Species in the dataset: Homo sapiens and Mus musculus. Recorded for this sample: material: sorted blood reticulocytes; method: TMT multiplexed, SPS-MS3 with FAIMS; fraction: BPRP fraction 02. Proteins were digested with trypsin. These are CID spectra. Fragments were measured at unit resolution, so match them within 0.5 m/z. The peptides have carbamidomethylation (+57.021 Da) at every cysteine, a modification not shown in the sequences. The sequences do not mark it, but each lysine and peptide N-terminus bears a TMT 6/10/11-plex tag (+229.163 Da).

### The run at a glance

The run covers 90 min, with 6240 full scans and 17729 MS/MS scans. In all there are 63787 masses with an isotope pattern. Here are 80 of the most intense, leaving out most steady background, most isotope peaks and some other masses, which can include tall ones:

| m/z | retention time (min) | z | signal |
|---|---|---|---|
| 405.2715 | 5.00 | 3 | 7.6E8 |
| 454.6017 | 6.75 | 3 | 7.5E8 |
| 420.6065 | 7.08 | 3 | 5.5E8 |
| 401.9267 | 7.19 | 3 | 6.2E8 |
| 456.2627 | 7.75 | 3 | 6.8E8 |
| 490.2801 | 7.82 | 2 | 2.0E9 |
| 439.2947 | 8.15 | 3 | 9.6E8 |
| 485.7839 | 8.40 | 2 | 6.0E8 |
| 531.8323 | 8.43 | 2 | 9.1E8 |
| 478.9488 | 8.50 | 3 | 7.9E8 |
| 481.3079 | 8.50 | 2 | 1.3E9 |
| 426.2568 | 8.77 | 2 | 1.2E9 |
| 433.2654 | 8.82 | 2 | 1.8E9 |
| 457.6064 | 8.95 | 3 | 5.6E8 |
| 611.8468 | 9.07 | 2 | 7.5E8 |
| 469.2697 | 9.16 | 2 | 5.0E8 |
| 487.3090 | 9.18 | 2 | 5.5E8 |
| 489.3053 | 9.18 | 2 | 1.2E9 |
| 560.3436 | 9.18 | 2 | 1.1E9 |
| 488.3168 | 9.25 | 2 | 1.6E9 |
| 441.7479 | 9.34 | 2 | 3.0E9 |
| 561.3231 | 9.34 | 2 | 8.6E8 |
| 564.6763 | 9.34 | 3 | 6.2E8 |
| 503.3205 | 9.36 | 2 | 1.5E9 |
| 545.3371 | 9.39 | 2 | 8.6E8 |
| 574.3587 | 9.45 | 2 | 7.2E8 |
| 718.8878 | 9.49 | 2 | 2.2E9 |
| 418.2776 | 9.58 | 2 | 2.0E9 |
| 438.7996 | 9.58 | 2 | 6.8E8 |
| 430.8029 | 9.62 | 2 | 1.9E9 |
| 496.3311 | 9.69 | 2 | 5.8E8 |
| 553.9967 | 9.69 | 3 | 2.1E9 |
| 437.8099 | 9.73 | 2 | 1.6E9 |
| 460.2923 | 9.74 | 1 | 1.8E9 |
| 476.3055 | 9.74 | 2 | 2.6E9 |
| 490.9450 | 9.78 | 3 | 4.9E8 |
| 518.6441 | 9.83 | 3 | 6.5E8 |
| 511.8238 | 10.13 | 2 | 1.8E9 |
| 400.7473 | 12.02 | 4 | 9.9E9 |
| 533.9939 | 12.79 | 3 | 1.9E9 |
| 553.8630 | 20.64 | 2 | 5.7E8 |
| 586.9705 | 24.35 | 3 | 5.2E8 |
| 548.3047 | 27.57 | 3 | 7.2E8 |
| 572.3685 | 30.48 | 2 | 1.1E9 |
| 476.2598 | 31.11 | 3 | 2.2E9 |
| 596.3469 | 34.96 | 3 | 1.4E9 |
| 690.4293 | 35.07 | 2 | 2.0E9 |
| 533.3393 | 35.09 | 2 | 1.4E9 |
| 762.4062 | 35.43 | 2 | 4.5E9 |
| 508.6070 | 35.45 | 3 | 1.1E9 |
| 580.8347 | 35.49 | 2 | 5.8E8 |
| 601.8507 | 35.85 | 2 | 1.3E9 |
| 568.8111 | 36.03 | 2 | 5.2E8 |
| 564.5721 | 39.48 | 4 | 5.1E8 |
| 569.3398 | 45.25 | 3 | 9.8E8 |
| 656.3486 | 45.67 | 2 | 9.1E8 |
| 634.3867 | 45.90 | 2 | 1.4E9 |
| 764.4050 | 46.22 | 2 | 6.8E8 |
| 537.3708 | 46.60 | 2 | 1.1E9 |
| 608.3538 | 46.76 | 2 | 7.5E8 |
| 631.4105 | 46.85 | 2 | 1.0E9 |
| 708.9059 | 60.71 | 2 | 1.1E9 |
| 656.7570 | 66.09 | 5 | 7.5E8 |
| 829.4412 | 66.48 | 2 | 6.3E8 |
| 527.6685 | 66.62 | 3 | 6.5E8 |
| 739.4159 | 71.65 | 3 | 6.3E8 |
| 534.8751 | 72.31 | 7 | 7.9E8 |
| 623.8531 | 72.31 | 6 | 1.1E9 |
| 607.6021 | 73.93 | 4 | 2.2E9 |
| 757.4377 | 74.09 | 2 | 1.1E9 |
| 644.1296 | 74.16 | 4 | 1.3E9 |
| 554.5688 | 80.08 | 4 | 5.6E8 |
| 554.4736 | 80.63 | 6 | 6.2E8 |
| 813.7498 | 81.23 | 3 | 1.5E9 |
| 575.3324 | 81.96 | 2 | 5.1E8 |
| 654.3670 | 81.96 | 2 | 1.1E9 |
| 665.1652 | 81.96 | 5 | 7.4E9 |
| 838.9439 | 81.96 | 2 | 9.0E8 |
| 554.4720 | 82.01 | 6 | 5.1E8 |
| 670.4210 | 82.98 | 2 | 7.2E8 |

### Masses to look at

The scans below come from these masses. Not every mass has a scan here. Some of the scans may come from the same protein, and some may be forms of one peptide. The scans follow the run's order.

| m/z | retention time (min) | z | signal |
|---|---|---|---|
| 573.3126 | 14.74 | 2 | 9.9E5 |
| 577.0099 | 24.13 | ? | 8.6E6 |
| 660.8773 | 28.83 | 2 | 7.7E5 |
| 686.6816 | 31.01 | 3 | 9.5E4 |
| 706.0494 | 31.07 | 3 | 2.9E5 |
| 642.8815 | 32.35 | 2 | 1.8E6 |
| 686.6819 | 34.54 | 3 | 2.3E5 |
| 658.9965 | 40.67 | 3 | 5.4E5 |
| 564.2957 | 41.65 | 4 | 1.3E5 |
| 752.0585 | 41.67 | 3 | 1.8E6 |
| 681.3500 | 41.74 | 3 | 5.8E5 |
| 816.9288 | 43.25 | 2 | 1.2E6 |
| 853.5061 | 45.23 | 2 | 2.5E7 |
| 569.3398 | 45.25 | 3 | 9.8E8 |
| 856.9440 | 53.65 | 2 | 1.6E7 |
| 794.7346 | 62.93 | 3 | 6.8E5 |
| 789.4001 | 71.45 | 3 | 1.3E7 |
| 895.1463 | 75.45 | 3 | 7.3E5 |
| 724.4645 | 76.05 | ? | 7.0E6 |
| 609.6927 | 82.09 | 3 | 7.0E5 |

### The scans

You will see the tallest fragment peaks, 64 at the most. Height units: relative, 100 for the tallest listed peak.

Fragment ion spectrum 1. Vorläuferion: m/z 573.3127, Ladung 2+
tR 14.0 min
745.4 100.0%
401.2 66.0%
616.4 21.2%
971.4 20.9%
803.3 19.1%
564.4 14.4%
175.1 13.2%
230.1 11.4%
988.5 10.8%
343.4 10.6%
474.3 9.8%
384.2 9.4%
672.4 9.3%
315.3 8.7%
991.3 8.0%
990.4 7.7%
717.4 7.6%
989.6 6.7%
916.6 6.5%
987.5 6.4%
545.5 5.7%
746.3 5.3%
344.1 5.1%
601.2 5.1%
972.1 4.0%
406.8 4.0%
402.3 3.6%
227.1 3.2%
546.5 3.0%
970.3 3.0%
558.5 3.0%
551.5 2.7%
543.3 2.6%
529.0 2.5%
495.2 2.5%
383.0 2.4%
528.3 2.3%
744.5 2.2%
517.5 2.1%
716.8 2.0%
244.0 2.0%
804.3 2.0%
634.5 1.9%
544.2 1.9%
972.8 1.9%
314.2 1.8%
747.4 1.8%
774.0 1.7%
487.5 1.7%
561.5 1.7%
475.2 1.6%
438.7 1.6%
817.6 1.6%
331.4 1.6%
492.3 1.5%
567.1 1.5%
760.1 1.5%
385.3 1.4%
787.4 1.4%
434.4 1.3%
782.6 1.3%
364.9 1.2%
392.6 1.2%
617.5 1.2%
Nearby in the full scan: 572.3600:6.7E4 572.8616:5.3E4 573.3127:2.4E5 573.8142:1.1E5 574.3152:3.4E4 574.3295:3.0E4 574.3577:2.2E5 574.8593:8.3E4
Peptide candidates: {"LMAAEPER": "98%"}
From: Protein HGH1 homolog (Hgh1, Q8C3I8)
Explained peaks:
745.4 100.0% [b5]
401.2 66.0% [y3]
616.4 21.2% [b4]
971.4 20.9% [b7]
803.3 19.1% [y7]
564.4 14.4% [p-H2O^2]
175.1 13.2% [y1]
230.1 11.4% [?]
988.5 10.8% [?]
343.4 10.6% [b1]
474.3 9.8% [b2]
384.2 9.4% [y3-NH3]
672.4 9.3% [y6]
315.3 8.7% [a1]
991.3 8.0% [?]
990.4 7.7% [?]
717.4 7.6% [a5]
989.6 6.7% [?]
916.6 6.5% [?]
987.5 6.4% [?]
545.5 5.7% [b3]
746.3 5.3% [b5+i]
344.1 5.1% [?]
601.2 5.1% [y5]
972.1 4.0% [?]
406.8 4.0% [?]
402.3 3.6% [?]
227.1 3.2% [?]
546.5 3.0% [?]
970.3 3.0% [?]
558.5 3.0% [?]
551.5 2.7% [?]
543.3 2.6% [?]
529.0 2.5% [?]
495.2 2.5% [?]
383.0 2.4% [?]
528.3 2.3% [?]
744.5 2.2% [?]
517.5 2.1% [a3]
716.8 2.0% [?]
244.0 2.0% [?]
804.3 2.0% [y7+i]
634.5 1.9% [?]
544.2 1.9% [?]
972.8 1.9% [?]
314.2 1.8% [?]
747.4 1.8% [?]
774.0 1.7% [?]
487.5 1.7% [?]
561.5 1.7% [?]
475.2 1.6% [b2+i]
438.7 1.6% [?]
817.6 1.6% [?]
331.4 1.6% [?]
492.3 1.5% [?]
567.1 1.5% [?]
760.1 1.5% [?]
385.3 1.4% [y3-NH3+i]
787.4 1.4% [?]
434.4 1.3% [?]
782.6 1.3% [?]
364.9 1.2% [?]
392.6 1.2% [?]
617.5 1.2% [b4+i]

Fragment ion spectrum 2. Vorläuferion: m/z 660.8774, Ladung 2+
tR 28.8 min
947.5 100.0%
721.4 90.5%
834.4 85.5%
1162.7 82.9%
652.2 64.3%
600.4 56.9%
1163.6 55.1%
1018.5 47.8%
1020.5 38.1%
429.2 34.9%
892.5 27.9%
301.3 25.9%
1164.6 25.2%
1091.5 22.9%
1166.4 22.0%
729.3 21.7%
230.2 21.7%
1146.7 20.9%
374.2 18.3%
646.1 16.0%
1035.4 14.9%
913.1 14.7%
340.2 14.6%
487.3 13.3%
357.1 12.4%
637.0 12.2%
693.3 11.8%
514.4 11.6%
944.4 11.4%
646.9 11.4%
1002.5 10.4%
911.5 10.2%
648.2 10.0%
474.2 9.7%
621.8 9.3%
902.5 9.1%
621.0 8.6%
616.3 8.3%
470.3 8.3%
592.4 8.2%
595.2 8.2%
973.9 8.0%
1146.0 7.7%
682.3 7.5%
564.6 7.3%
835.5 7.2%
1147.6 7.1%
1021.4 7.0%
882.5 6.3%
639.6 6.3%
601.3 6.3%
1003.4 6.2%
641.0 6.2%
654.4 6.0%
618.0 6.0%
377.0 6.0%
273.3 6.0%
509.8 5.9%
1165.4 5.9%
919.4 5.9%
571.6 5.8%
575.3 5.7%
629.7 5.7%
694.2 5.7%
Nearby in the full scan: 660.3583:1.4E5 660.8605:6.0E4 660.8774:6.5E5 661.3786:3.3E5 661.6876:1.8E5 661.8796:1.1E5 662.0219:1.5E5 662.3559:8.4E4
Peptide candidates: {"AQYELIAQR": "99%"}
From: Keratin, type II cytoskeletal 79 (KRT79, Q5XKE5, Homo sapiens) (or a close relative), a common contaminant
Explained peaks:
947.5 100.0% [b6]
721.4 90.5% [b4]
834.4 85.5% [b5]
1162.7 82.9% [?]
652.2 64.3% [p-H2O^2]
600.4 56.9% [y5]
1163.6 55.1% [?]
1018.5 47.8% [b7]
1020.5 38.1% [y8]
429.2 34.9% [b2]
892.5 27.9% [y7]
301.3 25.9% [b1]
1164.6 25.2% [?]
1091.5 22.9% [?]
1166.4 22.0% [?]
729.3 21.7% [y6]
230.2 21.7% [?]
1146.7 20.9% [b8]
374.2 18.3% [y3]
646.1 16.0% [?]
1035.4 14.9% [?]
913.1 14.7% [?]
340.2 14.6% [?]
487.3 13.3% [y4]
357.1 12.4% [y3-NH3]
637.0 12.2% [?]
693.3 11.8% [?]
514.4 11.6% [?]
944.4 11.4% [?]
646.9 11.4% [?]
1002.5 10.4% [y8-H2O]
911.5 10.2% [?]
648.2 10.0% [?]
474.2 9.7% [?]
621.8 9.3% [?]
902.5 9.1% [?]
621.0 8.6% [?]
616.3 8.3% [?]
470.3 8.3% [y4-NH3]
592.4 8.2% [b3]
595.2 8.2% [?]
973.9 8.0% [?]
1146.0 7.7% [?]
682.3 7.5% [?]
564.6 7.3% [?]
835.5 7.2% [b5+i]
1147.6 7.1% [b8+i]
1021.4 7.0% [y8+i]
882.5 6.3% [?]
639.6 6.3% [?]
601.3 6.3% [y5+i]
1003.4 6.2% [y8-H2O+i]
641.0 6.2% [?]
654.4 6.0% [?]
618.0 6.0% [?]
377.0 6.0% [?]
273.3 6.0% [a1]
509.8 5.9% [?]
1165.4 5.9% [?]
919.4 5.9% [?]
571.6 5.8% [?]
575.3 5.7% [b3-NH3]
629.7 5.7% [?]
694.2 5.7% [?]

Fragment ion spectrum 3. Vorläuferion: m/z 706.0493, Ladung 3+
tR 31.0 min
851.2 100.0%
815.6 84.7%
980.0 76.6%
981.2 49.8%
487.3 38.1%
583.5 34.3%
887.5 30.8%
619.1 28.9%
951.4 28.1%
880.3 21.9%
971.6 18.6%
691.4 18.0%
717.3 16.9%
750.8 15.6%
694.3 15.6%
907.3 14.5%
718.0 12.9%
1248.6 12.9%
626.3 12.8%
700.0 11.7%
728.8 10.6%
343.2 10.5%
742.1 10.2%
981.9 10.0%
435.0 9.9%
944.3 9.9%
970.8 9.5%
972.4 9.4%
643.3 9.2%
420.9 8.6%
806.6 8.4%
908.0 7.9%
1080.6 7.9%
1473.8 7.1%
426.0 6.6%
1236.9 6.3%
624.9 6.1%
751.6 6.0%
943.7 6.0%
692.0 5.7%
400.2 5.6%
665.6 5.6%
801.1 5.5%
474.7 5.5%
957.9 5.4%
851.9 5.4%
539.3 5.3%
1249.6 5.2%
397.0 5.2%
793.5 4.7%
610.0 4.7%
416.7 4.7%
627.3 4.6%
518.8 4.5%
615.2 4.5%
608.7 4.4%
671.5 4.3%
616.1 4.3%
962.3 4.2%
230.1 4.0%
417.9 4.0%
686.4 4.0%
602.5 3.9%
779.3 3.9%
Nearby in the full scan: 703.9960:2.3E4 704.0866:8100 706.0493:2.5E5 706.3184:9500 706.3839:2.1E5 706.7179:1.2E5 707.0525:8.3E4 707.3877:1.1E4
Peptide candidates: {"LGSRPQPAEAYTEAIQR": "99%"}
From: E3 ubiquitin-protein ligase HECTD3 (Hectd3, Q3U487)
Explained peaks:
851.2 100.0% [b14^2]
815.6 84.7% [y14^2 or b13^2]
980.0 76.6% [?]
981.2 49.8% [?]
487.3 38.1% [y4 or b3]
583.5 34.3% [b9^2]
887.5 30.8% [y16^2]
619.1 28.9% [b10^2]
951.4 28.1% [y8]
880.3 21.9% [?]
971.6 18.6% [b16^2]
691.4 18.0% [b11-H2O^2]
717.3 16.9% [y6]
750.8 15.6% [b12^2]
694.3 15.6% [?]
907.3 14.5% [b15^2]
718.0 12.9% [?]
1248.6 12.9% [y11]
626.3 12.8% [b4-NH3]
700.0 11.7% [p-H2O^3]
728.8 10.6% [y13-NH3^2 or y13-H2O^2]
343.2 10.5% [b1]
742.1 10.2% [b12-H2O^2]
981.9 10.0% [?]
435.0 9.9% [b6^2]
944.3 9.9% [?]
970.8 9.5% [?]
972.4 9.4% [?]
643.3 9.2% [b4]
420.9 8.6% [?]
806.6 8.4% [b13-H2O^2 or y14-H2O^2]
908.0 7.9% [?]
1080.6 7.9% [y9]
1473.8 7.1% [y13]
426.0 6.6% [?]
1236.9 6.3% [?]
624.9 6.1% [y11^2]
751.6 6.0% [?]
943.7 6.0% [?]
692.0 5.7% [?]
400.2 5.6% [b2]
665.6 5.6% [?]
801.1 5.5% [?]
474.7 5.5% [?]
957.9 5.4% [?]
851.9 5.4% [?]
539.3 5.3% [?]
1249.6 5.2% [y11+i]
397.0 5.2% [?]
793.5 4.7% [?]
610.0 4.7% [b10-H2O^2]
416.7 4.7% [?]
627.3 4.6% [b4-NH3+i]
518.8 4.5% [b8^2]
615.2 4.5% [?]
608.7 4.4% [?]
671.5 4.3% [?]
616.1 4.3% [?]
962.3 4.2% [?]
230.1 4.0% [?]
417.9 4.0% [?]
686.4 4.0% [?]
602.5 3.9% [?]
779.3 3.9% [?]

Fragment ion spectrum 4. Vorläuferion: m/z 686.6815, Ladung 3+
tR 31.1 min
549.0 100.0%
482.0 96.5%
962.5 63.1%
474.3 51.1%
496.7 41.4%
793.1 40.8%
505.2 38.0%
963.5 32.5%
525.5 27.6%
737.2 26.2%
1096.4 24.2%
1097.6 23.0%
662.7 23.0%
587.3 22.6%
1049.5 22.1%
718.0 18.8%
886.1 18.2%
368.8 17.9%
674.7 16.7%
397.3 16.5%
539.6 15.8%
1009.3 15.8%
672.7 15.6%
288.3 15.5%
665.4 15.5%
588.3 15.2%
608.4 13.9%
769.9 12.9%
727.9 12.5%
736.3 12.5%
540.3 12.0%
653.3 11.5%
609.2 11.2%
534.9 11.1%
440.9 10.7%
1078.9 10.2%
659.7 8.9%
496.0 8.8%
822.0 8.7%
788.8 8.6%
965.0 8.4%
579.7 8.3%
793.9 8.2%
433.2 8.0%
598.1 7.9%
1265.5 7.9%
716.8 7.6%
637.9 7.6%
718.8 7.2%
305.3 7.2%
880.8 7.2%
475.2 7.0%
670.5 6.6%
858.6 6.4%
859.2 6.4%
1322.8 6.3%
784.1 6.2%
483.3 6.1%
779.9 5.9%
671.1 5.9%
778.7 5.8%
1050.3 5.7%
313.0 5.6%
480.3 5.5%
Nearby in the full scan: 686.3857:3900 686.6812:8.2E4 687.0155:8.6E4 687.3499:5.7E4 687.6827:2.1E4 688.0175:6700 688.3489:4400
Peptide candidates: {"HLQQGSESPM[+15.9949]MIGELR": "50%", "HLQQGSESPMM[+15.9949]IGELR": "45%"}
Positional isomers that this scan does not fully resolve.
From: Ubiquitin carboxyl-terminal hydrolase 24 (Usp24, B1AY13)
Explained peaks, assuming the first:
549.0 100.0% [b8^2]
482.0 96.5% [y8^2]
962.5 63.1% [y8]
474.3 51.1% [y4]
496.7 41.4% [?]
793.1 40.8% [b12^2]
505.2 38.0% [b7^2]
963.5 32.5% [y8+i]
525.5 27.6% [y9^2]
737.2 26.2% [?]
1096.4 24.2% [b8]
1097.6 23.0% [?]
662.7 23.0% [?]
587.3 22.6% [y5]
1049.5 22.1% [y9]
718.0 18.8% [?]
886.1 18.2% [b14^2]
368.8 17.9% [b4^2]
674.7 16.7% [?]
397.3 16.5% [b5^2]
539.6 15.8% [?]
1009.3 15.8% [b7]
672.7 15.6% [?]
288.3 15.5% [y2]
665.4 15.5% [?]
588.3 15.2% [?]
608.4 13.9% [b3]
769.9 12.9% [?]
727.9 12.5% [?]
736.3 12.5% [b11^2 or b4]
540.3 12.0% [?]
653.3 11.5% [?]
609.2 11.2% [?]
534.9 11.1% [?]
440.9 10.7% [b6^2]
1078.9 10.2% [?]
659.7 8.9% [?]
496.0 8.8% [?]
822.0 8.7% [?]
788.8 8.6% [?]
965.0 8.4% [?]
579.7 8.3% [?]
793.9 8.2% [?]
433.2 8.0% [y7^2]
598.1 7.9% [?]
1265.5 7.9% [y11]
716.8 7.6% [y13-H2O^2]
637.9 7.6% [?]
718.8 7.2% [?]
305.3 7.2% [?]
880.8 7.2% [?]
475.2 7.0% [y4+i]
670.5 6.6% [?]
858.6 6.4% [?]
859.2 6.4% [?]
1322.8 6.3% [?]
784.1 6.2% [b12-H2O^2]
483.3 6.1% [?]
779.9 5.9% [?]
671.1 5.9% [b10^2]
778.7 5.8% [?]
1050.3 5.7% [y9+i]
313.0 5.6% [?]
480.3 5.5% [b2]

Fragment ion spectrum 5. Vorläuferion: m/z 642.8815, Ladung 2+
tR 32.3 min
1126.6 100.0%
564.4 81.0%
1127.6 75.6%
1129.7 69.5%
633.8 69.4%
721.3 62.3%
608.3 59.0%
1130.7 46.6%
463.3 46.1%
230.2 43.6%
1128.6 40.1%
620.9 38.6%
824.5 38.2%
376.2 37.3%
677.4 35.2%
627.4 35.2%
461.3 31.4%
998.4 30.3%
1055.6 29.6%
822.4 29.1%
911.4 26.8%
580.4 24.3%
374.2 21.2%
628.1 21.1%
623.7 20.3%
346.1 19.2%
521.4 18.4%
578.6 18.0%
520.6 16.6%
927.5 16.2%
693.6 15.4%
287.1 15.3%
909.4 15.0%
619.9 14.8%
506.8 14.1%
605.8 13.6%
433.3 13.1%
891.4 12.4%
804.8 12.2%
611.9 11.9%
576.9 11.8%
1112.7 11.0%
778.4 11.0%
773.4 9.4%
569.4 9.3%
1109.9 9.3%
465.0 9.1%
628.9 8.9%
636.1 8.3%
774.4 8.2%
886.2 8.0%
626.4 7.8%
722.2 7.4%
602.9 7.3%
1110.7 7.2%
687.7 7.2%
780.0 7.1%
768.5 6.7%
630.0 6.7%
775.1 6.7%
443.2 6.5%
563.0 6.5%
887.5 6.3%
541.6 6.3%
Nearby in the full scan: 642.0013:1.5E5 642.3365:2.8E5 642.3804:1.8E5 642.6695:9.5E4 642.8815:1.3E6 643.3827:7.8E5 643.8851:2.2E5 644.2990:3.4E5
Peptide candidates: {"GSSFLTSK": "99%"}
From: DmX-like protein 1 (Dmxl1, Q6PNC0)
Explained peaks:
1126.6 100.0% [?]
564.4 81.0% [y3]
1127.6 75.6% [?]
1129.7 69.5% [?]
633.8 69.4% [p-H2O^2]
721.3 62.3% [b5]
608.3 59.0% [b4]
1130.7 46.6% [?]
463.3 46.1% [y2]
230.2 43.6% [?]
1128.6 40.1% [?]
620.9 38.6% [?]
824.5 38.2% [y5]
376.2 37.3% [y1]
677.4 35.2% [y4]
627.4 35.2% [?]
461.3 31.4% [b3]
998.4 30.3% [y7]
1055.6 29.6% [?]
822.4 29.1% [b6]
911.4 26.8% [y6]
580.4 24.3% [?]
374.2 21.2% [b2]
628.1 21.1% [?]
623.7 20.3% [?]
346.1 19.2% [a2]
521.4 18.4% [?]
578.6 18.0% [?]
520.6 16.6% [?]
927.5 16.2% [?]
693.6 15.4% [?]
287.1 15.3% [b1]
909.4 15.0% [b7]
619.9 14.8% [?]
506.8 14.1% [?]
605.8 13.6% [?]
433.3 13.1% [a3]
891.4 12.4% [b7-H2O]
804.8 12.2% [?]
611.9 11.9% [?]
576.9 11.8% [?]
1112.7 11.0% [?]
778.4 11.0% [?]
773.4 9.4% [?]
569.4 9.3% [?]
1109.9 9.3% [?]
465.0 9.1% [?]
628.9 8.9% [?]
636.1 8.3% [?]
774.4 8.2% [?]
886.2 8.0% [?]
626.4 7.8% [?]
722.2 7.4% [b5+i]
602.9 7.3% [?]
1110.7 7.2% [?]
687.7 7.2% [?]
780.0 7.1% [?]
768.5 6.7% [?]
630.0 6.7% [?]
775.1 6.7% [?]
443.2 6.5% [b3-H2O]
563.0 6.5% [?]
887.5 6.3% [?]
541.6 6.3% [?]

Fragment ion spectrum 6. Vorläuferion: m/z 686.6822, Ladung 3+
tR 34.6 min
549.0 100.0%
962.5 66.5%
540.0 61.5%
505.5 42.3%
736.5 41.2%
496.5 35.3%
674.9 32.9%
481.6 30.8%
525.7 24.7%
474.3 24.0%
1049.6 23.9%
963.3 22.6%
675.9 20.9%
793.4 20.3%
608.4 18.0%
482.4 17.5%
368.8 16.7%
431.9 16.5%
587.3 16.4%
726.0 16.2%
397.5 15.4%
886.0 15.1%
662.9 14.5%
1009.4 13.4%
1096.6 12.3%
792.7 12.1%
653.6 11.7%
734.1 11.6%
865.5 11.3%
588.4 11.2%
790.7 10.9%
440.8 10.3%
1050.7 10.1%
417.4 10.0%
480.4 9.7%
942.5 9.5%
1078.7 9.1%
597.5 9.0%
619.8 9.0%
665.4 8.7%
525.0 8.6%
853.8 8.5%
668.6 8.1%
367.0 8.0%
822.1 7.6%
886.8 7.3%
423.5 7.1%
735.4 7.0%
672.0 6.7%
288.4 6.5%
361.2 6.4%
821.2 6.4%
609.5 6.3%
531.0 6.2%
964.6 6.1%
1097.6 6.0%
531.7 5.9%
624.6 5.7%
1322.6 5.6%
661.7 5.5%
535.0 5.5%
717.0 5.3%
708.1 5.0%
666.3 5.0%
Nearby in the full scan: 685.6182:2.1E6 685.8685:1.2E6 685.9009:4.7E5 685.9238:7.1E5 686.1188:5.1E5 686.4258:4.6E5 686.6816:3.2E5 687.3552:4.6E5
Peptide candidates: {"HLQQGSESPMM[+15.9949]IGELR": "95%"}
From: Ubiquitin carboxyl-terminal hydrolase 24 (Usp24, B1AY13)
Explained peaks:
549.0 100.0% [b8^2]
962.5 66.5% [y8]
540.0 61.5% [b8-H2O^2]
505.5 42.3% [b7^2]
736.5 41.2% [b4 or b11^2]
496.5 35.3% [?]
674.9 32.9% [?]
481.6 30.8% [y8^2]
525.7 24.7% [y9^2]
474.3 24.0% [y4]
1049.6 23.9% [y9]
963.3 22.6% [y8+i]
675.9 20.9% [?]
793.4 20.3% [b5 or b12^2]
608.4 18.0% [b3]
482.4 17.5% [?]
368.8 16.7% [b4^2]
431.9 16.5% [?]
587.3 16.4% [y5]
726.0 16.2% [y13^2]
397.5 15.4% [b5^2]
886.0 15.1% [b14^2]
662.9 14.5% [b10^2]
1009.4 13.4% [b7]
1096.6 12.3% [b8]
792.7 12.1% [?]
653.6 11.7% [?]
734.1 11.6% [?]
865.5 11.3% [y7]
588.4 11.2% [?]
790.7 10.9% [?]
440.8 10.3% [b6^2]
1050.7 10.1% [y9+i]
417.4 10.0% [y3]
480.4 9.7% [b2]
942.5 9.5% [b15^2]
1078.7 9.1% [?]
597.5 9.0% [b9^2]
619.8 9.0% [?]
665.4 8.7% [?]
525.0 8.6% [?]
853.8 8.5% [?]
668.6 8.1% [?]
367.0 8.0% [?]
822.1 7.6% [?]
886.8 7.3% [?]
423.5 7.1% [?]
735.4 7.0% [?]
672.0 6.7% [?]
288.4 6.5% [y2]
361.2 6.4% [?]
821.2 6.4% [?]
609.5 6.3% [b3+i]
531.0 6.2% [?]
964.6 6.1% [?]
1097.6 6.0% [b8+i]
531.7 5.9% [?]
624.6 5.7% [?]
1322.6 5.6% [y12]
661.7 5.5% [y12^2]
535.0 5.5% [?]
717.0 5.3% [y13-H2O^2]
708.1 5.0% [?]
666.3 5.0% [?]

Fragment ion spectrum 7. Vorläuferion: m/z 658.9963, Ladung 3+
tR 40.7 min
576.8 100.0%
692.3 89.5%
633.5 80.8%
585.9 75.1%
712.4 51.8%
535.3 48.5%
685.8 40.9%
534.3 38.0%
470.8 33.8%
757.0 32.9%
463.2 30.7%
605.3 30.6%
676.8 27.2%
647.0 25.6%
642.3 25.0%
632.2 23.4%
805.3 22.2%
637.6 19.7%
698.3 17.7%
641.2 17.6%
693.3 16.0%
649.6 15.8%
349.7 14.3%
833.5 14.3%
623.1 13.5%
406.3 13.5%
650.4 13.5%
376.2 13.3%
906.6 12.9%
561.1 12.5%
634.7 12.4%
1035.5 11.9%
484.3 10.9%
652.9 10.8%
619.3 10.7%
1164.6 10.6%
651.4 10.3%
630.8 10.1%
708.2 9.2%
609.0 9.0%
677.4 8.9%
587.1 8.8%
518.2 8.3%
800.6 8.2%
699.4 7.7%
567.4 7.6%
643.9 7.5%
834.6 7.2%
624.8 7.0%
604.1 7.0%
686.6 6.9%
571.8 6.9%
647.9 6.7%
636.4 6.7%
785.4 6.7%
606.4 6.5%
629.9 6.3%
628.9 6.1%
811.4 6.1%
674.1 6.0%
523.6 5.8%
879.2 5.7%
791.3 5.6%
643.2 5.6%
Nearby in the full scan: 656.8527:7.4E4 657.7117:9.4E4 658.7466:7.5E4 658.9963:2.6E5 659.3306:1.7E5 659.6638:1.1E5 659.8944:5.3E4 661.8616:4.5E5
Peptide candidates: {"MAEHLEETLSAASSNR": "99%"}
From: Eukaryotic translation initiation factor 4E transporter (Eif4enif1, Q9EST3)
Explained peaks:
576.8 100.0% [b8-H2O^2]
692.3 89.5% [y7]
633.5 80.8% [b9-H2O^2]
585.9 75.1% [b8^2]
712.4 51.8% [b11-H2O^2]
535.3 48.5% [b7^2]
685.8 40.9% [b10^2]
534.3 38.0% [y5]
470.8 33.8% [b6^2]
757.0 32.9% [b12^2]
463.2 30.7% [y4]
605.3 30.6% [y6]
676.8 27.2% [b10-H2O^2]
647.0 25.6% [?]
642.3 25.0% [b9^2]
632.2 23.4% [?]
805.3 22.2% [y8]
637.6 19.7% [?]
698.3 17.7% [b4]
641.2 17.6% [?]
693.3 16.0% [y7+i]
649.6 15.8% [?]
349.7 14.3% [b4^2]
833.5 14.3% [?]
623.1 13.5% [?]
406.3 13.5% [b5^2]
650.4 13.5% [?]
376.2 13.3% [y3]
906.6 12.9% [y9]
561.1 12.5% [?]
634.7 12.4% [?]
1035.5 11.9% [y10]
484.3 10.9% [?]
652.9 10.8% [?]
619.3 10.7% [?]
1164.6 10.6% [y11]
651.4 10.3% [?]
630.8 10.1% [?]
708.2 9.2% [y13^2]
609.0 9.0% [?]
677.4 8.9% [?]
587.1 8.8% [?]
518.2 8.3% [y10^2]
800.6 8.2% [b13^2]
699.4 7.7% [b4+i]
567.4 7.6% [?]
643.9 7.5% [?]
834.6 7.2% [?]
624.8 7.0% [?]
604.1 7.0% [?]
686.6 6.9% [?]
571.8 6.9% [?]
647.9 6.7% [?]
636.4 6.7% [?]
785.4 6.7% [?]
606.4 6.5% [y6+i]
629.9 6.3% [?]
628.9 6.1% [?]
811.4 6.1% [b5]
674.1 6.0% [?]
523.6 5.8% [?]
879.2 5.7% [?]
791.3 5.6% [?]
643.2 5.6% [?]

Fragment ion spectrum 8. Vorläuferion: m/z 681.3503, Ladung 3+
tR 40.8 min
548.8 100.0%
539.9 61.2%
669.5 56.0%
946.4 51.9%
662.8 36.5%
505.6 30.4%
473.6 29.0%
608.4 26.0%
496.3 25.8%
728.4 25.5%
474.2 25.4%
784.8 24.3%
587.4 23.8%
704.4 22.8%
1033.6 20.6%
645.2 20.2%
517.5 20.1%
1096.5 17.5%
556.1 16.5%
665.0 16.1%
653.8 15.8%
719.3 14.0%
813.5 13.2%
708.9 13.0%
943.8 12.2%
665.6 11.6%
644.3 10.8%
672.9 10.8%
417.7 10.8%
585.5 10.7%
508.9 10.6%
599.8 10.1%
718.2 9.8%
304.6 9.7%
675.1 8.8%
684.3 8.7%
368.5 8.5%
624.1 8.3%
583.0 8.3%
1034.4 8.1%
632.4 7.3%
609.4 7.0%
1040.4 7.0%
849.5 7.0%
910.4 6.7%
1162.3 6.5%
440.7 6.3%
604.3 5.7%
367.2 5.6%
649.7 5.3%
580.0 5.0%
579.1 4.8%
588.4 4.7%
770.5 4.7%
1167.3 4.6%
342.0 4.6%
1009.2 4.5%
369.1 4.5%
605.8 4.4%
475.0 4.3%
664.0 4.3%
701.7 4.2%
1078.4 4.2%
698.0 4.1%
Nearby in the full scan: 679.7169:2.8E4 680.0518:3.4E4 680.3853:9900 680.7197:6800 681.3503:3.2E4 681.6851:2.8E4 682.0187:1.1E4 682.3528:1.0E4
Relative to scan 6, this peptide measures about 16.00 Da lighter. The peaks in common include scan 6's b3, b6^2, b7^2, b8, b8^2, b10^2, y4 and y5. Shifted by that mass, divided by the ion's charge: that scan's y7 to 849.5, y8 to 946.4, y8^2 to 473.6, y9 to 1033.6, y9^2 to 517.5.
Peptide candidates: {"HLQQGSESPMMIGELR": "99%"}
From: Ubiquitin carboxyl-terminal hydrolase 24 (Usp24, B1AY13)
Explained peaks:
548.8 100.0% [b8^2]
539.9 61.2% [b8-H2O^2]
669.5 56.0% [?]
946.4 51.9% [y8]
662.8 36.5% [b10^2]
505.6 30.4% [b7^2]
473.6 29.0% [y8^2]
608.4 26.0% [b3]
496.3 25.8% [?]
728.4 25.5% [b11^2]
474.2 25.4% [y4]
784.8 24.3% [b12^2]
587.4 23.8% [y5]
704.4 22.8% [?]
1033.6 20.6% [y9]
645.2 20.2% [?]
517.5 20.1% [y9^2]
1096.5 17.5% [b8]
556.1 16.5% [?]
665.0 16.1% [?]
653.8 15.8% [y12^2 or b10-H2O^2]
719.3 14.0% [b4-NH3 or b11-H2O^2]
813.5 13.2% [b13^2]
708.9 13.0% [y13-H2O^2]
943.8 12.2% [?]
665.6 11.6% [?]
644.3 10.8% [?]
672.9 10.8% [?]
417.7 10.8% [?]
585.5 10.7% [?]
508.9 10.6% [?]
599.8 10.1% [?]
718.2 9.8% [y6 or y13^2]
304.6 9.7% [b3^2]
675.1 8.8% [?]
684.3 8.7% [?]
368.5 8.5% [?]
624.1 8.3% [?]
583.0 8.3% [?]
1034.4 8.1% [?]
632.4 7.3% [?]
609.4 7.0% [b3+i]
1040.4 7.0% [?]
849.5 7.0% [y7]
910.4 6.7% [?]
1162.3 6.5% [?]
440.7 6.3% [b6^2]
604.3 5.7% [?]
367.2 5.6% [b1]
649.7 5.3% [?]
580.0 5.0% [?]
579.1 4.8% [?]
588.4 4.7% [y5+i]
770.5 4.7% [?]
1167.3 4.6% [?]
342.0 4.6% [?]
1009.2 4.5% [?]
369.1 4.5% [?]
605.8 4.4% [?]
475.0 4.3% [?]
664.0 4.3% [?]
701.7 4.2% [?]
1078.4 4.2% [b8-H2O]
698.0 4.1% [?]

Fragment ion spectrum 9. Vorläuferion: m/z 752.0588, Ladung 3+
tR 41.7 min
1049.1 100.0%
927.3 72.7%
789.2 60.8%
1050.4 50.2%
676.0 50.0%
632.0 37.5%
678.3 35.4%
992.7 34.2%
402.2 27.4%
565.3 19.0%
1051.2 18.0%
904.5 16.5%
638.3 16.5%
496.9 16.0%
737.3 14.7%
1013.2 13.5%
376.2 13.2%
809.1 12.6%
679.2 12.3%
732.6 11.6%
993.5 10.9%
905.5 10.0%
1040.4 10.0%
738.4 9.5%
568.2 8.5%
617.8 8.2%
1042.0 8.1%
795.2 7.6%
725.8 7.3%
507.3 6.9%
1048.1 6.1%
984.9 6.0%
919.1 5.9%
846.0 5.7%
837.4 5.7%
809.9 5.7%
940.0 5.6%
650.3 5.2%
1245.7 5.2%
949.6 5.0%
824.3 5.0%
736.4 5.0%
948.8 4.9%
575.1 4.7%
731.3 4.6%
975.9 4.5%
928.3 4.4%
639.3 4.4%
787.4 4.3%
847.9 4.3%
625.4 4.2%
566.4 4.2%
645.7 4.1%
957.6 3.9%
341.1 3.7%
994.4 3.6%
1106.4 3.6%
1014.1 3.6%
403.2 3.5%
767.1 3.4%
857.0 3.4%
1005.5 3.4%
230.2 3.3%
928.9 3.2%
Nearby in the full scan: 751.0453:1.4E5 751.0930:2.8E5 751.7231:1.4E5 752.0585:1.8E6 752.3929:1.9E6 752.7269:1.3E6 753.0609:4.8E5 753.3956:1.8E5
Peptide candidates: {"GDYLPETTRPQEMMK": "99%"}
From: Ectopic P granules protein 5 homolog (Epg5, Q80TA9)
Explained peaks:
1049.1 100.0% [?]
927.3 72.7% [y13^2]
789.2 60.8% [y11^2]
1050.4 50.2% [?]
676.0 50.0% [y9^2]
632.0 37.5% [b9^2]
678.3 35.4% [b4]
992.7 34.2% [y6]
402.2 27.4% [b2]
565.3 19.0% [b3]
1051.2 18.0% [?]
904.5 16.5% [b6]
638.3 16.5% [y3]
496.9 16.0% [y6^2]
737.3 14.7% [?]
1013.2 13.5% [?]
376.2 13.2% [y1]
809.1 12.6% [b12^2]
679.2 12.3% [b4+i]
732.6 11.6% [?]
993.5 10.9% [y6+i]
905.5 10.0% [b6+i]
1040.4 10.0% [?]
738.4 9.5% [?]
568.2 8.5% [?]
617.8 8.2% [?]
1042.0 8.1% [?]
795.2 7.6% [?]
725.8 7.3% [?]
507.3 6.9% [y2]
1048.1 6.1% [?]
984.9 6.0% [?]
919.1 5.9% [?]
846.0 5.7% [?]
837.4 5.7% [?]
809.9 5.7% [?]
940.0 5.6% [b14^2]
650.3 5.2% [a4]
1245.7 5.2% [?]
949.6 5.0% [?]
824.3 5.0% [?]
736.4 5.0% [?]
948.8 4.9% [?]
575.1 4.7% [y7^2]
731.3 4.6% [?]
975.9 4.5% [?]
928.3 4.4% [?]
639.3 4.4% [y3+i]
787.4 4.3% [?]
847.9 4.3% [?]
625.4 4.2% [y8^2]
566.4 4.2% [b3+i]
645.7 4.1% [?]
957.6 3.9% [?]
341.1 3.7% [?]
994.4 3.6% [?]
1106.4 3.6% [?]
1014.1 3.6% [?]
403.2 3.5% [b2+i]
767.1 3.4% [?]
857.0 3.4% [?]
1005.5 3.4% [b7]
230.2 3.3% [?]
928.9 3.2% [?]

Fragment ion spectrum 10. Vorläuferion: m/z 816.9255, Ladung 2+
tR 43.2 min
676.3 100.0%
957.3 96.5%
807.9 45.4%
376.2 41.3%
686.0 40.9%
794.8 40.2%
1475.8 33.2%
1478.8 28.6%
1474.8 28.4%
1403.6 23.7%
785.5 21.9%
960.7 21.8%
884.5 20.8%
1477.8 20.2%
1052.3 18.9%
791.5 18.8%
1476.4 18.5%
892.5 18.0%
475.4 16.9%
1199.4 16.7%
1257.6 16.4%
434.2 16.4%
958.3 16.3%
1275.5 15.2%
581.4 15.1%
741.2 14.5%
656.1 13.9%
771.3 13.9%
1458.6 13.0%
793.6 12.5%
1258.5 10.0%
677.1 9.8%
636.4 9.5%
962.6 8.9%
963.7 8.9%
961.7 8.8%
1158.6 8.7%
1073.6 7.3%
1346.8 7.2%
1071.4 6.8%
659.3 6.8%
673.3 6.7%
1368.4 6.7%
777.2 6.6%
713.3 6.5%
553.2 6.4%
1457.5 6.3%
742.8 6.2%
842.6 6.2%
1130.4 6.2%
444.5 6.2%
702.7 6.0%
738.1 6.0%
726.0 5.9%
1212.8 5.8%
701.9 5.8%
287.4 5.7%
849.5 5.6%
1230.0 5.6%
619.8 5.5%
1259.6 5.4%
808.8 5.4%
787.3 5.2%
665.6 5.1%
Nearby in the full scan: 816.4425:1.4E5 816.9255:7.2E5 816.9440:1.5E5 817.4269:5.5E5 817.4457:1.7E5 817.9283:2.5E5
Peptide candidates: {"GFFCTDNSVK": "99%"}
From: Isoform 2 of Phospholipid phosphatase 1 (Plpp1, Q61469-2)
Explained peaks:
676.3 100.0% [y4]
957.3 96.5% [b6]
807.9 45.4% [p-H2O^2]
376.2 41.3% [y1]
686.0 40.9% [?]
794.8 40.2% [?]
1475.8 33.2% [?]
1478.8 28.6% [?]
1474.8 28.4% [?]
1403.6 23.7% [?]
785.5 21.9% [?]
960.7 21.8% [?]
884.5 20.8% [?]
1477.8 20.2% [?]
1052.3 18.9% [y7]
791.5 18.8% [y5]
1476.4 18.5% [?]
892.5 18.0% [y6]
475.4 16.9% [y2]
1199.4 16.7% [y8]
1257.6 16.4% [b9]
434.2 16.4% [b2]
958.3 16.3% [b6+i]
1275.5 15.2% [?]
581.4 15.1% [b3]
741.2 14.5% [b4]
656.1 13.9% [?]
771.3 13.9% [?]
1458.6 13.0% [?]
793.6 12.5% [?]
1258.5 10.0% [b9+i]
677.1 9.8% [?]
636.4 9.5% [?]
962.6 8.9% [?]
963.7 8.9% [?]
961.7 8.8% [?]
1158.6 8.7% [b8]
1073.6 7.3% [?]
1346.8 7.2% [y9]
1071.4 6.8% [b7]
659.3 6.8% [y4-NH3]
673.3 6.7% [?]
1368.4 6.7% [?]
777.2 6.6% [?]
713.3 6.5% [a4]
553.2 6.4% [a3]
1457.5 6.3% [?]
742.8 6.2% [?]
842.6 6.2% [b5]
1130.4 6.2% [a8]
444.5 6.2% [?]
702.7 6.0% [?]
738.1 6.0% [?]
726.0 5.9% [?]
1212.8 5.8% [?]
701.9 5.8% [?]
287.4 5.7% [?]
849.5 5.6% [?]
1230.0 5.6% [?]
619.8 5.5% [?]
1259.6 5.4% [?]
808.8 5.4% [?]
787.3 5.2% [?]
665.6 5.1% [?]

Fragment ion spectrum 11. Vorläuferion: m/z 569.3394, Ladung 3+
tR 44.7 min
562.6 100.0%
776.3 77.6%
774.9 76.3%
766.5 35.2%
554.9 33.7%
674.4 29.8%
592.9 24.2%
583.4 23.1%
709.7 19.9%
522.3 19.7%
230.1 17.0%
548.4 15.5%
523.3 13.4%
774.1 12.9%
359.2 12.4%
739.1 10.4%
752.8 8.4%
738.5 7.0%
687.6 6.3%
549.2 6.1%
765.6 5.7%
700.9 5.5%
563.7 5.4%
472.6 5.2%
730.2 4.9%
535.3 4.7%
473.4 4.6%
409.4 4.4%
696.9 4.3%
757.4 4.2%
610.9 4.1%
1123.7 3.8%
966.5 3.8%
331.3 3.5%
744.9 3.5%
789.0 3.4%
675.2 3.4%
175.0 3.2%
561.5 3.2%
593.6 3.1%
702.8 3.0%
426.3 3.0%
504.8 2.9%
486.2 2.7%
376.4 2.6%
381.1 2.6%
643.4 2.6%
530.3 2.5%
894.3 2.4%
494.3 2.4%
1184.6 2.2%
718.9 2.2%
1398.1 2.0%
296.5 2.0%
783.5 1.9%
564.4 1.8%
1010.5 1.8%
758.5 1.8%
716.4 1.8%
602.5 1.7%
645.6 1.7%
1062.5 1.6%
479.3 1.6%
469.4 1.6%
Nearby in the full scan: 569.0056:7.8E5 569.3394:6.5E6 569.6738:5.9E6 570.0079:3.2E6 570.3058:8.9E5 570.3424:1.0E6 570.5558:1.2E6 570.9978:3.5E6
Peptide candidates: {"EYPFKPPTLR": "99%"}
From: Ubiquitin/ISG15-conjugating enzyme E2 L6 (Ube2l6, Q9QZU9)
Explained peaks:
562.6 100.0% [b5^2]
776.3 77.6% [?]
774.9 76.3% [?]
766.5 35.2% [b9^2 or b4]
554.9 33.7% [?]
674.4 29.8% [y9^2]
592.9 24.2% [y8^2]
583.4 23.1% [y5]
709.7 19.9% [b8^2]
522.3 19.7% [b2]
230.1 17.0% [?]
548.4 15.5% [?]
523.3 13.4% [?]
774.1 12.9% [?]
359.2 12.4% [b1]
739.1 10.4% [?]
752.8 8.4% [?]
738.5 7.0% [?]
687.6 6.3% [?]
549.2 6.1% [?]
765.6 5.7% [?]
700.9 5.5% [b8-H2O^2]
563.7 5.4% [?]
472.6 5.2% [?]
730.2 4.9% [?]
535.3 4.7% [y7-H2O^2]
473.4 4.6% [?]
409.4 4.4% [?]
696.9 4.3% [?]
757.4 4.2% [b9-H2O^2]
610.9 4.1% [b6^2]
1123.7 3.8% [b5]
966.5 3.8% [?]
331.3 3.5% [a1]
744.9 3.5% [?]
789.0 3.4% [?]
675.2 3.4% [?]
175.0 3.2% [y1]
561.5 3.2% [?]
593.6 3.1% [?]
702.8 3.0% [?]
426.3 3.0% [?]
504.8 2.9% [?]
486.2 2.7% [y4]
376.4 2.6% [?]
381.1 2.6% [?]
643.4 2.6% [?]
530.3 2.5% [?]
894.3 2.4% [?]
494.3 2.4% [a2]
1184.6 2.2% [y8]
718.9 2.2% [?]
1398.1 2.0% [?]
296.5 2.0% [?]
783.5 1.9% [?]
564.4 1.8% [?]
1010.5 1.8% [?]
758.5 1.8% [?]
716.4 1.8% [?]
602.5 1.7% [?]
645.6 1.7% [?]
1062.5 1.6% [?]
479.3 1.6% [?]
469.4 1.6% [?]

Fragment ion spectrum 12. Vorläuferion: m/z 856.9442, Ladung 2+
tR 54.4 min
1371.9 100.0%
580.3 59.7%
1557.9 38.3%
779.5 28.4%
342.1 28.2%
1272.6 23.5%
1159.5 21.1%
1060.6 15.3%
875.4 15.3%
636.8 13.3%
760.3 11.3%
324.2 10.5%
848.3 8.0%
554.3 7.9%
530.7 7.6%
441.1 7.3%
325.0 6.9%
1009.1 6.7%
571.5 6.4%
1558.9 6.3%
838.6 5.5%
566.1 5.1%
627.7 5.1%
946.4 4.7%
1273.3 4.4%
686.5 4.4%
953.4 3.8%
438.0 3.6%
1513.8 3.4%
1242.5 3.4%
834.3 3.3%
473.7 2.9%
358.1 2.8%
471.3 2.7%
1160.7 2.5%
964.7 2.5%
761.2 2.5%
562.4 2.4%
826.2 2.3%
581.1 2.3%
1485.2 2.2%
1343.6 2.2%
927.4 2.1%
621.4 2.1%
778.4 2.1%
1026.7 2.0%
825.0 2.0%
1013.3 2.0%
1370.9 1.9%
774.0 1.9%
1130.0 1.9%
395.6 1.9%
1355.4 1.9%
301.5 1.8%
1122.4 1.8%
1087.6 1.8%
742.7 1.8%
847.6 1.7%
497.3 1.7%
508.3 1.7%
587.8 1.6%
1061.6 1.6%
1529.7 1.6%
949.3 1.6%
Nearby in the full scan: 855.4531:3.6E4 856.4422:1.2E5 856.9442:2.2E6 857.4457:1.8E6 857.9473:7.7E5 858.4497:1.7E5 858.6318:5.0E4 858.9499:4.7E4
Peptide candidates: {"QLSSDDANVLVWH": "99%"}
From: Ubiquitin/ISG15-conjugating enzyme E2 L6 (Ube2l6, Q9QZU9)
Explained peaks:
1371.9 100.0% [b11]
580.3 59.7% [?]
1557.9 38.3% [b12]
779.5 28.4% [?]
342.1 28.2% [y2]
1272.6 23.5% [b10]
1159.5 21.1% [b9]
1060.6 15.3% [b8]
875.4 15.3% [b6]
636.8 13.3% [?]
760.3 11.3% [b5]
324.2 10.5% [y2-H2O]
848.3 8.0% [?]
554.3 7.9% [y4]
530.7 7.6% [?]
441.1 7.3% [y3]
325.0 6.9% [?]
1009.1 6.7% [?]
571.5 6.4% [?]
1558.9 6.3% [b12+i]
838.6 5.5% [y7]
566.1 5.1% [?]
627.7 5.1% [?]
946.4 4.7% [b7]
1273.3 4.4% [?]
686.5 4.4% [?]
953.4 3.8% [y8]
438.0 3.6% [?]
1513.8 3.4% [?]
1242.5 3.4% [y11]
834.3 3.3% [?]
473.7 2.9% [?]
358.1 2.8% [b1]
471.3 2.7% [b2]
1160.7 2.5% [b9+i]
964.7 2.5% [?]
761.2 2.5% [b5+i]
562.4 2.4% [?]
826.2 2.3% [?]
581.1 2.3% [?]
1485.2 2.2% [?]
1343.6 2.2% [?]
927.4 2.1% [?]
621.4 2.1% [?]
778.4 2.1% [?]
1026.7 2.0% [?]
825.0 2.0% [?]
1013.3 2.0% [?]
1370.9 1.9% [?]
774.0 1.9% [?]
1130.0 1.9% [?]
395.6 1.9% [?]
1355.4 1.9% [?]
301.5 1.8% [?]
1122.4 1.8% [?]
1087.6 1.8% [?]
742.7 1.8% [?]
847.6 1.7% [?]
497.3 1.7% [?]
508.3 1.7% [?]
587.8 1.6% [?]
1061.6 1.6% [b8+i]
1529.7 1.6% [?]
949.3 1.6% [?]

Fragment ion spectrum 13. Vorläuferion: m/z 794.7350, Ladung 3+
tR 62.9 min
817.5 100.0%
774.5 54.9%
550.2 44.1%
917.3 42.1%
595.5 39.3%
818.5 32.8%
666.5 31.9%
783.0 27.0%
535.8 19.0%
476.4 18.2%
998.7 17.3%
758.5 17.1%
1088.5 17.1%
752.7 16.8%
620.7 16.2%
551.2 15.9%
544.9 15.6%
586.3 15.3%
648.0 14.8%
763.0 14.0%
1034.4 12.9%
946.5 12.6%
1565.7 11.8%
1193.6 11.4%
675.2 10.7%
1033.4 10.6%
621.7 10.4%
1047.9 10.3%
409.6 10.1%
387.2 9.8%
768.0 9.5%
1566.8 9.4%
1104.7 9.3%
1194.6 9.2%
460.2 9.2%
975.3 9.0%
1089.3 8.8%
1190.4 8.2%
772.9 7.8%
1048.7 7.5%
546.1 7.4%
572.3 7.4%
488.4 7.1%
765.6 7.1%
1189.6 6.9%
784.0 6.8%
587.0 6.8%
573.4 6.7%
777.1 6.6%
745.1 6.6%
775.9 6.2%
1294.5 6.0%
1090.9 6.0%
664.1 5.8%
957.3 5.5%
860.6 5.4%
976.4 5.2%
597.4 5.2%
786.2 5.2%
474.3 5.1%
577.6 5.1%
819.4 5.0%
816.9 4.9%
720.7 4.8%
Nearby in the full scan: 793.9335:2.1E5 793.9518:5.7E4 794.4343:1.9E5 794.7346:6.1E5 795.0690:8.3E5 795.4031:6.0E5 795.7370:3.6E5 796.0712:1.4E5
Peptide candidates: {"M[+15.9949]VPEDGTLTCSEPGIYVLR": "99%"}
From: SEC14-like protein 2 (Sec14l2, Q99J08)
Explained peaks:
817.5 100.0% [y7]
774.5 54.9% [b12-H2O^2 or y14-H2O^2]
550.2 44.1% [y4]
917.3 42.1% [b15^2]
595.5 39.3% [b9^2]
818.5 32.8% [y7+i]
666.5 31.9% [b10-H2O^2]
783.0 27.0% [?]
535.8 19.0% [?]
476.4 18.2% [b2]
998.7 17.3% [b16^2]
758.5 17.1% [?]
1088.5 17.1% [b8]
752.7 16.8% [?]
620.7 16.2% [?]
551.2 15.9% [y4+i]
544.9 15.6% [b8^2]
586.3 15.3% [b9-H2O^2]
648.0 14.8% [y11^2]
763.0 14.0% [?]
1034.4 12.9% [?]
946.5 12.6% [y8]
1565.7 11.8% [b12 or y14]
1193.6 11.4% [y10]
675.2 10.7% [b10^2]
1033.4 10.6% [y9]
621.7 10.4% [?]
1047.9 10.3% [b17^2]
409.6 10.1% [y7^2 or b5^2]
387.2 9.8% [y3]
768.0 9.5% [?]
1566.8 9.4% [?]
1104.7 9.3% [b18^2]
1194.6 9.2% [y10+i]
460.2 9.2% [?]
975.3 9.0% [b7]
1089.3 8.8% [?]
1190.4 8.2% [?]
772.9 7.8% [?]
1048.7 7.5% [?]
546.1 7.4% [?]
572.3 7.4% [?]
488.4 7.1% [?]
765.6 7.1% [?]
1189.6 6.9% [b9]
784.0 6.8% [?]
587.0 6.8% [?]
573.4 6.7% [?]
777.1 6.6% [?]
745.1 6.6% [?]
775.9 6.2% [?]
1294.5 6.0% [y11]
1090.9 6.0% [?]
664.1 5.8% [?]
957.3 5.5% [b7-H2O]
860.6 5.4% [b14^2]
976.4 5.2% [b7+i]
597.4 5.2% [y10^2]
786.2 5.2% [?]
474.3 5.1% [?]
577.6 5.1% [?]
819.4 5.0% [?]
816.9 4.9% [?]
720.7 4.8% [y6]

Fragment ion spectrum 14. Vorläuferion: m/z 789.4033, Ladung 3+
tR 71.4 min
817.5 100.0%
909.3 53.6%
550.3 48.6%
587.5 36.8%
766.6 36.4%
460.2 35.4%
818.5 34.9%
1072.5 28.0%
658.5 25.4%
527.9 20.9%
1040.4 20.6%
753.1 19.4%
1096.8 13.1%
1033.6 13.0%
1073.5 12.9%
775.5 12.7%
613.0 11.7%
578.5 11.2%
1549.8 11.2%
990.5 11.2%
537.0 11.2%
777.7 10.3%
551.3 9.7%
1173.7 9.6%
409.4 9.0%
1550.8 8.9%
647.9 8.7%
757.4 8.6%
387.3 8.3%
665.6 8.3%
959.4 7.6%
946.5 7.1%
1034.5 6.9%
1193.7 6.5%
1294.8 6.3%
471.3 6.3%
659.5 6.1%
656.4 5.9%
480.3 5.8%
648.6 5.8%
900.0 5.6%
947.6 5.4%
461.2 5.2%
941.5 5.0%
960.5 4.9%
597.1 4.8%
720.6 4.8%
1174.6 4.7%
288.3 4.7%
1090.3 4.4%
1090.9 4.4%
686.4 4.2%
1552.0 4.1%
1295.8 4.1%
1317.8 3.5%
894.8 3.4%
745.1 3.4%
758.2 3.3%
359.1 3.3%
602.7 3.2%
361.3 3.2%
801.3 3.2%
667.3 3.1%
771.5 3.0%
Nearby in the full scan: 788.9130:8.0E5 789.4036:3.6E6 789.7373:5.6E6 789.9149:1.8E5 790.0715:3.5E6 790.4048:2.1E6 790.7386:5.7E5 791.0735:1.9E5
Compared with scan 13, the neutral mass is about 16.00 Da lighter. Recurring here: scan 13's y4, y6, y7, y8, y9, y10^2, y11 and y11^2. Moved by the same mass, divided by the ion's charge: scan 13's b2 to 460.2, b7 to 959.4, b8 to 1072.5, b8^2 to 537.0, b9 to 1173.7.
Peptide candidates: {"MVPEDGTLTCSEPGIYVLR": "99%"}
From: SEC14-like protein 2 (Sec14l2, Q99J08)
Explained peaks:
817.5 100.0% [y7]
909.3 53.6% [b15^2]
550.3 48.6% [y4]
587.5 36.8% [b9^2]
766.6 36.4% [b12-H2O^2]
460.2 35.4% [b2]
818.5 34.9% [y7+i]
1072.5 28.0% [b8]
658.5 25.4% [b10-H2O^2]
527.9 20.9% [?]
1040.4 20.6% [b17^2]
753.1 19.4% [?]
1096.8 13.1% [b18^2]
1033.6 13.0% [y9]
1073.5 12.9% [b8+i]
775.5 12.7% [b12^2]
613.0 11.7% [?]
578.5 11.2% [b9-H2O^2]
1549.8 11.2% [?]
990.5 11.2% [b16^2]
537.0 11.2% [b8^2]
777.7 10.3% [?]
551.3 9.7% [y4+i]
1173.7 9.6% [b9]
409.4 9.0% [y7^2]
1550.8 8.9% [?]
647.9 8.7% [y11^2]
757.4 8.6% [?]
387.3 8.3% [y3]
665.6 8.3% [?]
959.4 7.6% [b7]
946.5 7.1% [y8]
1034.5 6.9% [y9+i]
1193.7 6.5% [?]
1294.8 6.3% [y11]
471.3 6.3% [?]
659.5 6.1% [?]
656.4 5.9% [?]
480.3 5.8% [?]
648.6 5.8% [?]
900.0 5.6% [b15-H2O^2]
947.6 5.4% [y8+i]
461.2 5.2% [b2+i]
941.5 5.0% [b7-H2O]
960.5 4.9% [b7+i]
597.1 4.8% [y10^2]
720.6 4.8% [y6]
1174.6 4.7% [b9+i]
288.3 4.7% [y2]
1090.3 4.4% [?]
1090.9 4.4% [?]
686.4 4.2% [b4]
1552.0 4.1% [?]
1295.8 4.1% [y11+i]
1317.8 3.5% [?]
894.8 3.4% [?]
745.1 3.4% [?]
758.2 3.3% [?]
359.1 3.3% [?]
602.7 3.2% [?]
361.3 3.2% [b1]
801.3 3.2% [b5]
667.3 3.1% [b10^2]
771.5 3.0% [?]

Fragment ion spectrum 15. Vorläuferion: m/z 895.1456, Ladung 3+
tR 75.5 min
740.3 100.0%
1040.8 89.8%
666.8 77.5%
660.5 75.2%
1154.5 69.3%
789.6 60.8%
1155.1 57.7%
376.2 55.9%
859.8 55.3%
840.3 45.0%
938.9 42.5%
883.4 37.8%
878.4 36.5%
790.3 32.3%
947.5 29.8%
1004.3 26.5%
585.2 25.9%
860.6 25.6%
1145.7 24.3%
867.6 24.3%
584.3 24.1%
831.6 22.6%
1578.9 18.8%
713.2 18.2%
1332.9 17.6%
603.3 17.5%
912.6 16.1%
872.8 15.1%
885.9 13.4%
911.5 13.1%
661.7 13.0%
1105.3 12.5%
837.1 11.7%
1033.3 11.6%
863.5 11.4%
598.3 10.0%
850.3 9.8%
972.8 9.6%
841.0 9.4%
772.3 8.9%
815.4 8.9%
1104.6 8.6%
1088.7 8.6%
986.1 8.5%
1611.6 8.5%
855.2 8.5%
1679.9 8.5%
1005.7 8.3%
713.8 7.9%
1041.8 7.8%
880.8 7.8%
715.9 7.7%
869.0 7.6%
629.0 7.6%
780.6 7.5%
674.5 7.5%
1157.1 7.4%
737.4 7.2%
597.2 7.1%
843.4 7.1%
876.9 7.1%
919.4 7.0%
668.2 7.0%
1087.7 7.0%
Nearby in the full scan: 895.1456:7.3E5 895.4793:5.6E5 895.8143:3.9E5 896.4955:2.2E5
Peptide candidates: {"AIAIDPTEEYFVTGSAEGNIK": "99%"}
From: DmX-like protein 1 (Dmxl1, Q6PNC0)
Explained peaks:
740.3 100.0% [b11^2]
1040.8 89.8% [b8 or b18^2]
666.8 77.5% [b10^2]
660.5 75.2% [y4]
1154.5 69.3% [b20^2]
789.6 60.8% [y5]
1155.1 57.7% [?]
376.2 55.9% [y1]
859.8 55.3% [?]
840.3 45.0% [b13^2]
938.9 42.5% [b16-H2O^2]
883.4 37.8% [?]
878.4 36.5% [?]
790.3 32.3% [?]
947.5 29.8% [y7]
1004.3 26.5% [?]
585.2 25.9% [?]
860.6 25.6% [?]
1145.7 24.3% [b20-H2O^2]
867.6 24.3% [?]
584.3 24.1% [?]
831.6 22.6% [b13-H2O^2]
1578.9 18.8% [b12]
713.2 18.2% [?]
1332.9 17.6% [b10]
603.3 17.5% [y3 or y10^2]
912.6 16.1% [b15^2]
872.8 15.1% [?]
885.9 13.4% [?]
911.5 13.1% [b7]
661.7 13.0% [?]
1105.3 12.5% [?]
837.1 11.7% [?]
1033.3 11.6% [?]
863.5 11.4% [?]
598.3 10.0% [b4]
850.3 9.8% [?]
972.8 9.6% [?]
841.0 9.4% [?]
772.3 8.9% [?]
815.4 8.9% [?]
1104.6 8.6% [?]
1088.7 8.6% [y9-NH3]
986.1 8.5% [y16^2]
1611.6 8.5% [?]
855.2 8.5% [?]
1679.9 8.5% [b13]
1005.7 8.3% [?]
713.8 7.9% [?]
1041.8 7.8% [?]
880.8 7.8% [?]
715.9 7.7% [?]
869.0 7.6% [b14^2]
629.0 7.6% [?]
780.6 7.5% [?]
674.5 7.5% [?]
1157.1 7.4% [?]
737.4 7.2% [?]
597.2 7.1% [?]
843.4 7.1% [y6-NH3]
876.9 7.1% [?]
919.4 7.0% [?]
668.2 7.0% [?]
1087.7 7.0% [y9-H2O]

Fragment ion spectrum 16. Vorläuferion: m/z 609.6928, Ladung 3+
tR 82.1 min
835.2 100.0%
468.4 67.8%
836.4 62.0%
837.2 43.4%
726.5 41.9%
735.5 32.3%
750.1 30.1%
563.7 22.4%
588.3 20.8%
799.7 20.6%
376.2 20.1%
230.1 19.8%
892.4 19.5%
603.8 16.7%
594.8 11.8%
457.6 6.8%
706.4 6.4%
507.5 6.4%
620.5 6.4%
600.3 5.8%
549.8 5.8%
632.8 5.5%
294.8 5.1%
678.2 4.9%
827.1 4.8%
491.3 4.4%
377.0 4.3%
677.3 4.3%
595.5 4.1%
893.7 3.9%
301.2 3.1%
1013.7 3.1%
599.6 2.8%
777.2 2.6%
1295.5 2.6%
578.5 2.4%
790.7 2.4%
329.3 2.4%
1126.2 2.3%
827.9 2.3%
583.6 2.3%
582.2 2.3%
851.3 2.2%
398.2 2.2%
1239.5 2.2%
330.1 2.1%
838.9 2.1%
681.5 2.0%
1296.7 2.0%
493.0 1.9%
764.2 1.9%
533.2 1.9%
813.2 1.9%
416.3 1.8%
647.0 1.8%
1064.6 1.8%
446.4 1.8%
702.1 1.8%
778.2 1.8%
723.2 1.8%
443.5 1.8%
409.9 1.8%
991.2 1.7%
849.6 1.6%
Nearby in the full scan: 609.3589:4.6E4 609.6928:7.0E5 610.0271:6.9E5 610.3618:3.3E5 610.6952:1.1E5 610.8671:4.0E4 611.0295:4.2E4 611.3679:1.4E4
Peptide candidates: no confident match

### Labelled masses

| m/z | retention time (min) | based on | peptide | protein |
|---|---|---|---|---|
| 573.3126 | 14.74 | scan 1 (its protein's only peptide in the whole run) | LMAAEPER | Hgh1 (rests on one peptide) |
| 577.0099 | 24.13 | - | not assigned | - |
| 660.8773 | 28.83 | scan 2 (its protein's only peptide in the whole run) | AQYELIAQR | KRT79 of Homo sapiens (or a close relative), a contaminant (rests on one peptide) |
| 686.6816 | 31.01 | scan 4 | HLQQGSESPM[+15.9949]MIGELR (site uncertain) | Usp24 |
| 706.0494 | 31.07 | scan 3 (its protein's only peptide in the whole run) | LGSRPQPAEAYTEAIQR | Hectd3 (rests on one peptide) |
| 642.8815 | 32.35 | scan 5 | GSSFLTSK | Dmxl1 |
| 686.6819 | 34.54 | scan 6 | HLQQGSESPMM[+15.9949]IGELR | Usp24 |
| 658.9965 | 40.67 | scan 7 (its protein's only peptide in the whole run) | MAEHLEETLSAASSNR | Eif4enif1 (rests on one peptide) |
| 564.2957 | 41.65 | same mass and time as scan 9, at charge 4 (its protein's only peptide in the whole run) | GDYLPETTRPQEMMK | Epg5 (rests on one peptide) |
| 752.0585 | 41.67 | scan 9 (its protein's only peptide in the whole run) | GDYLPETTRPQEMMK | Epg5 (rests on one peptide) |
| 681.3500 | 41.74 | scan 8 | HLQQGSESPMMIGELR | Usp24 |
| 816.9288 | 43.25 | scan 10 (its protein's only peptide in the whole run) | GFFCTDNSVK | Plpp1 (rests on one peptide) |
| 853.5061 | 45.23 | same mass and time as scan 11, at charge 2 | EYPFKPPTLR | Ube2l6 |
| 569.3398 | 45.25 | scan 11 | EYPFKPPTLR | Ube2l6 |
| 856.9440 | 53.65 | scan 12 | QLSSDDANVLVWH | Ube2l6 |
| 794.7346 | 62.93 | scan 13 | M[+15.9949]VPEDGTLTCSEPGIYVLR | Sec14l2 |
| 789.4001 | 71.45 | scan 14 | MVPEDGTLTCSEPGIYVLR | Sec14l2 |
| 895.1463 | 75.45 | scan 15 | AIAIDPTEEYFVTGSAEGNIK | Dmxl1 |
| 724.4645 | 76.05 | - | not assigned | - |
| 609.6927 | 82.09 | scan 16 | not assigned | - |

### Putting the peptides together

- Scans 5 and 15: 2 peptides of DmX-like protein 1 (Dmxl1, Q6PNC0). These scans cover residues 1894-1901 and 2919-2939 of its 3013 residues.
- Scans 11 and 12: 2 peptides of Ubiquitin/ISG15-conjugating enzyme E2 L6 (Ube2l6, Q9QZU9). These scans cover residues 24-36 and 60-69 of its 153 residues.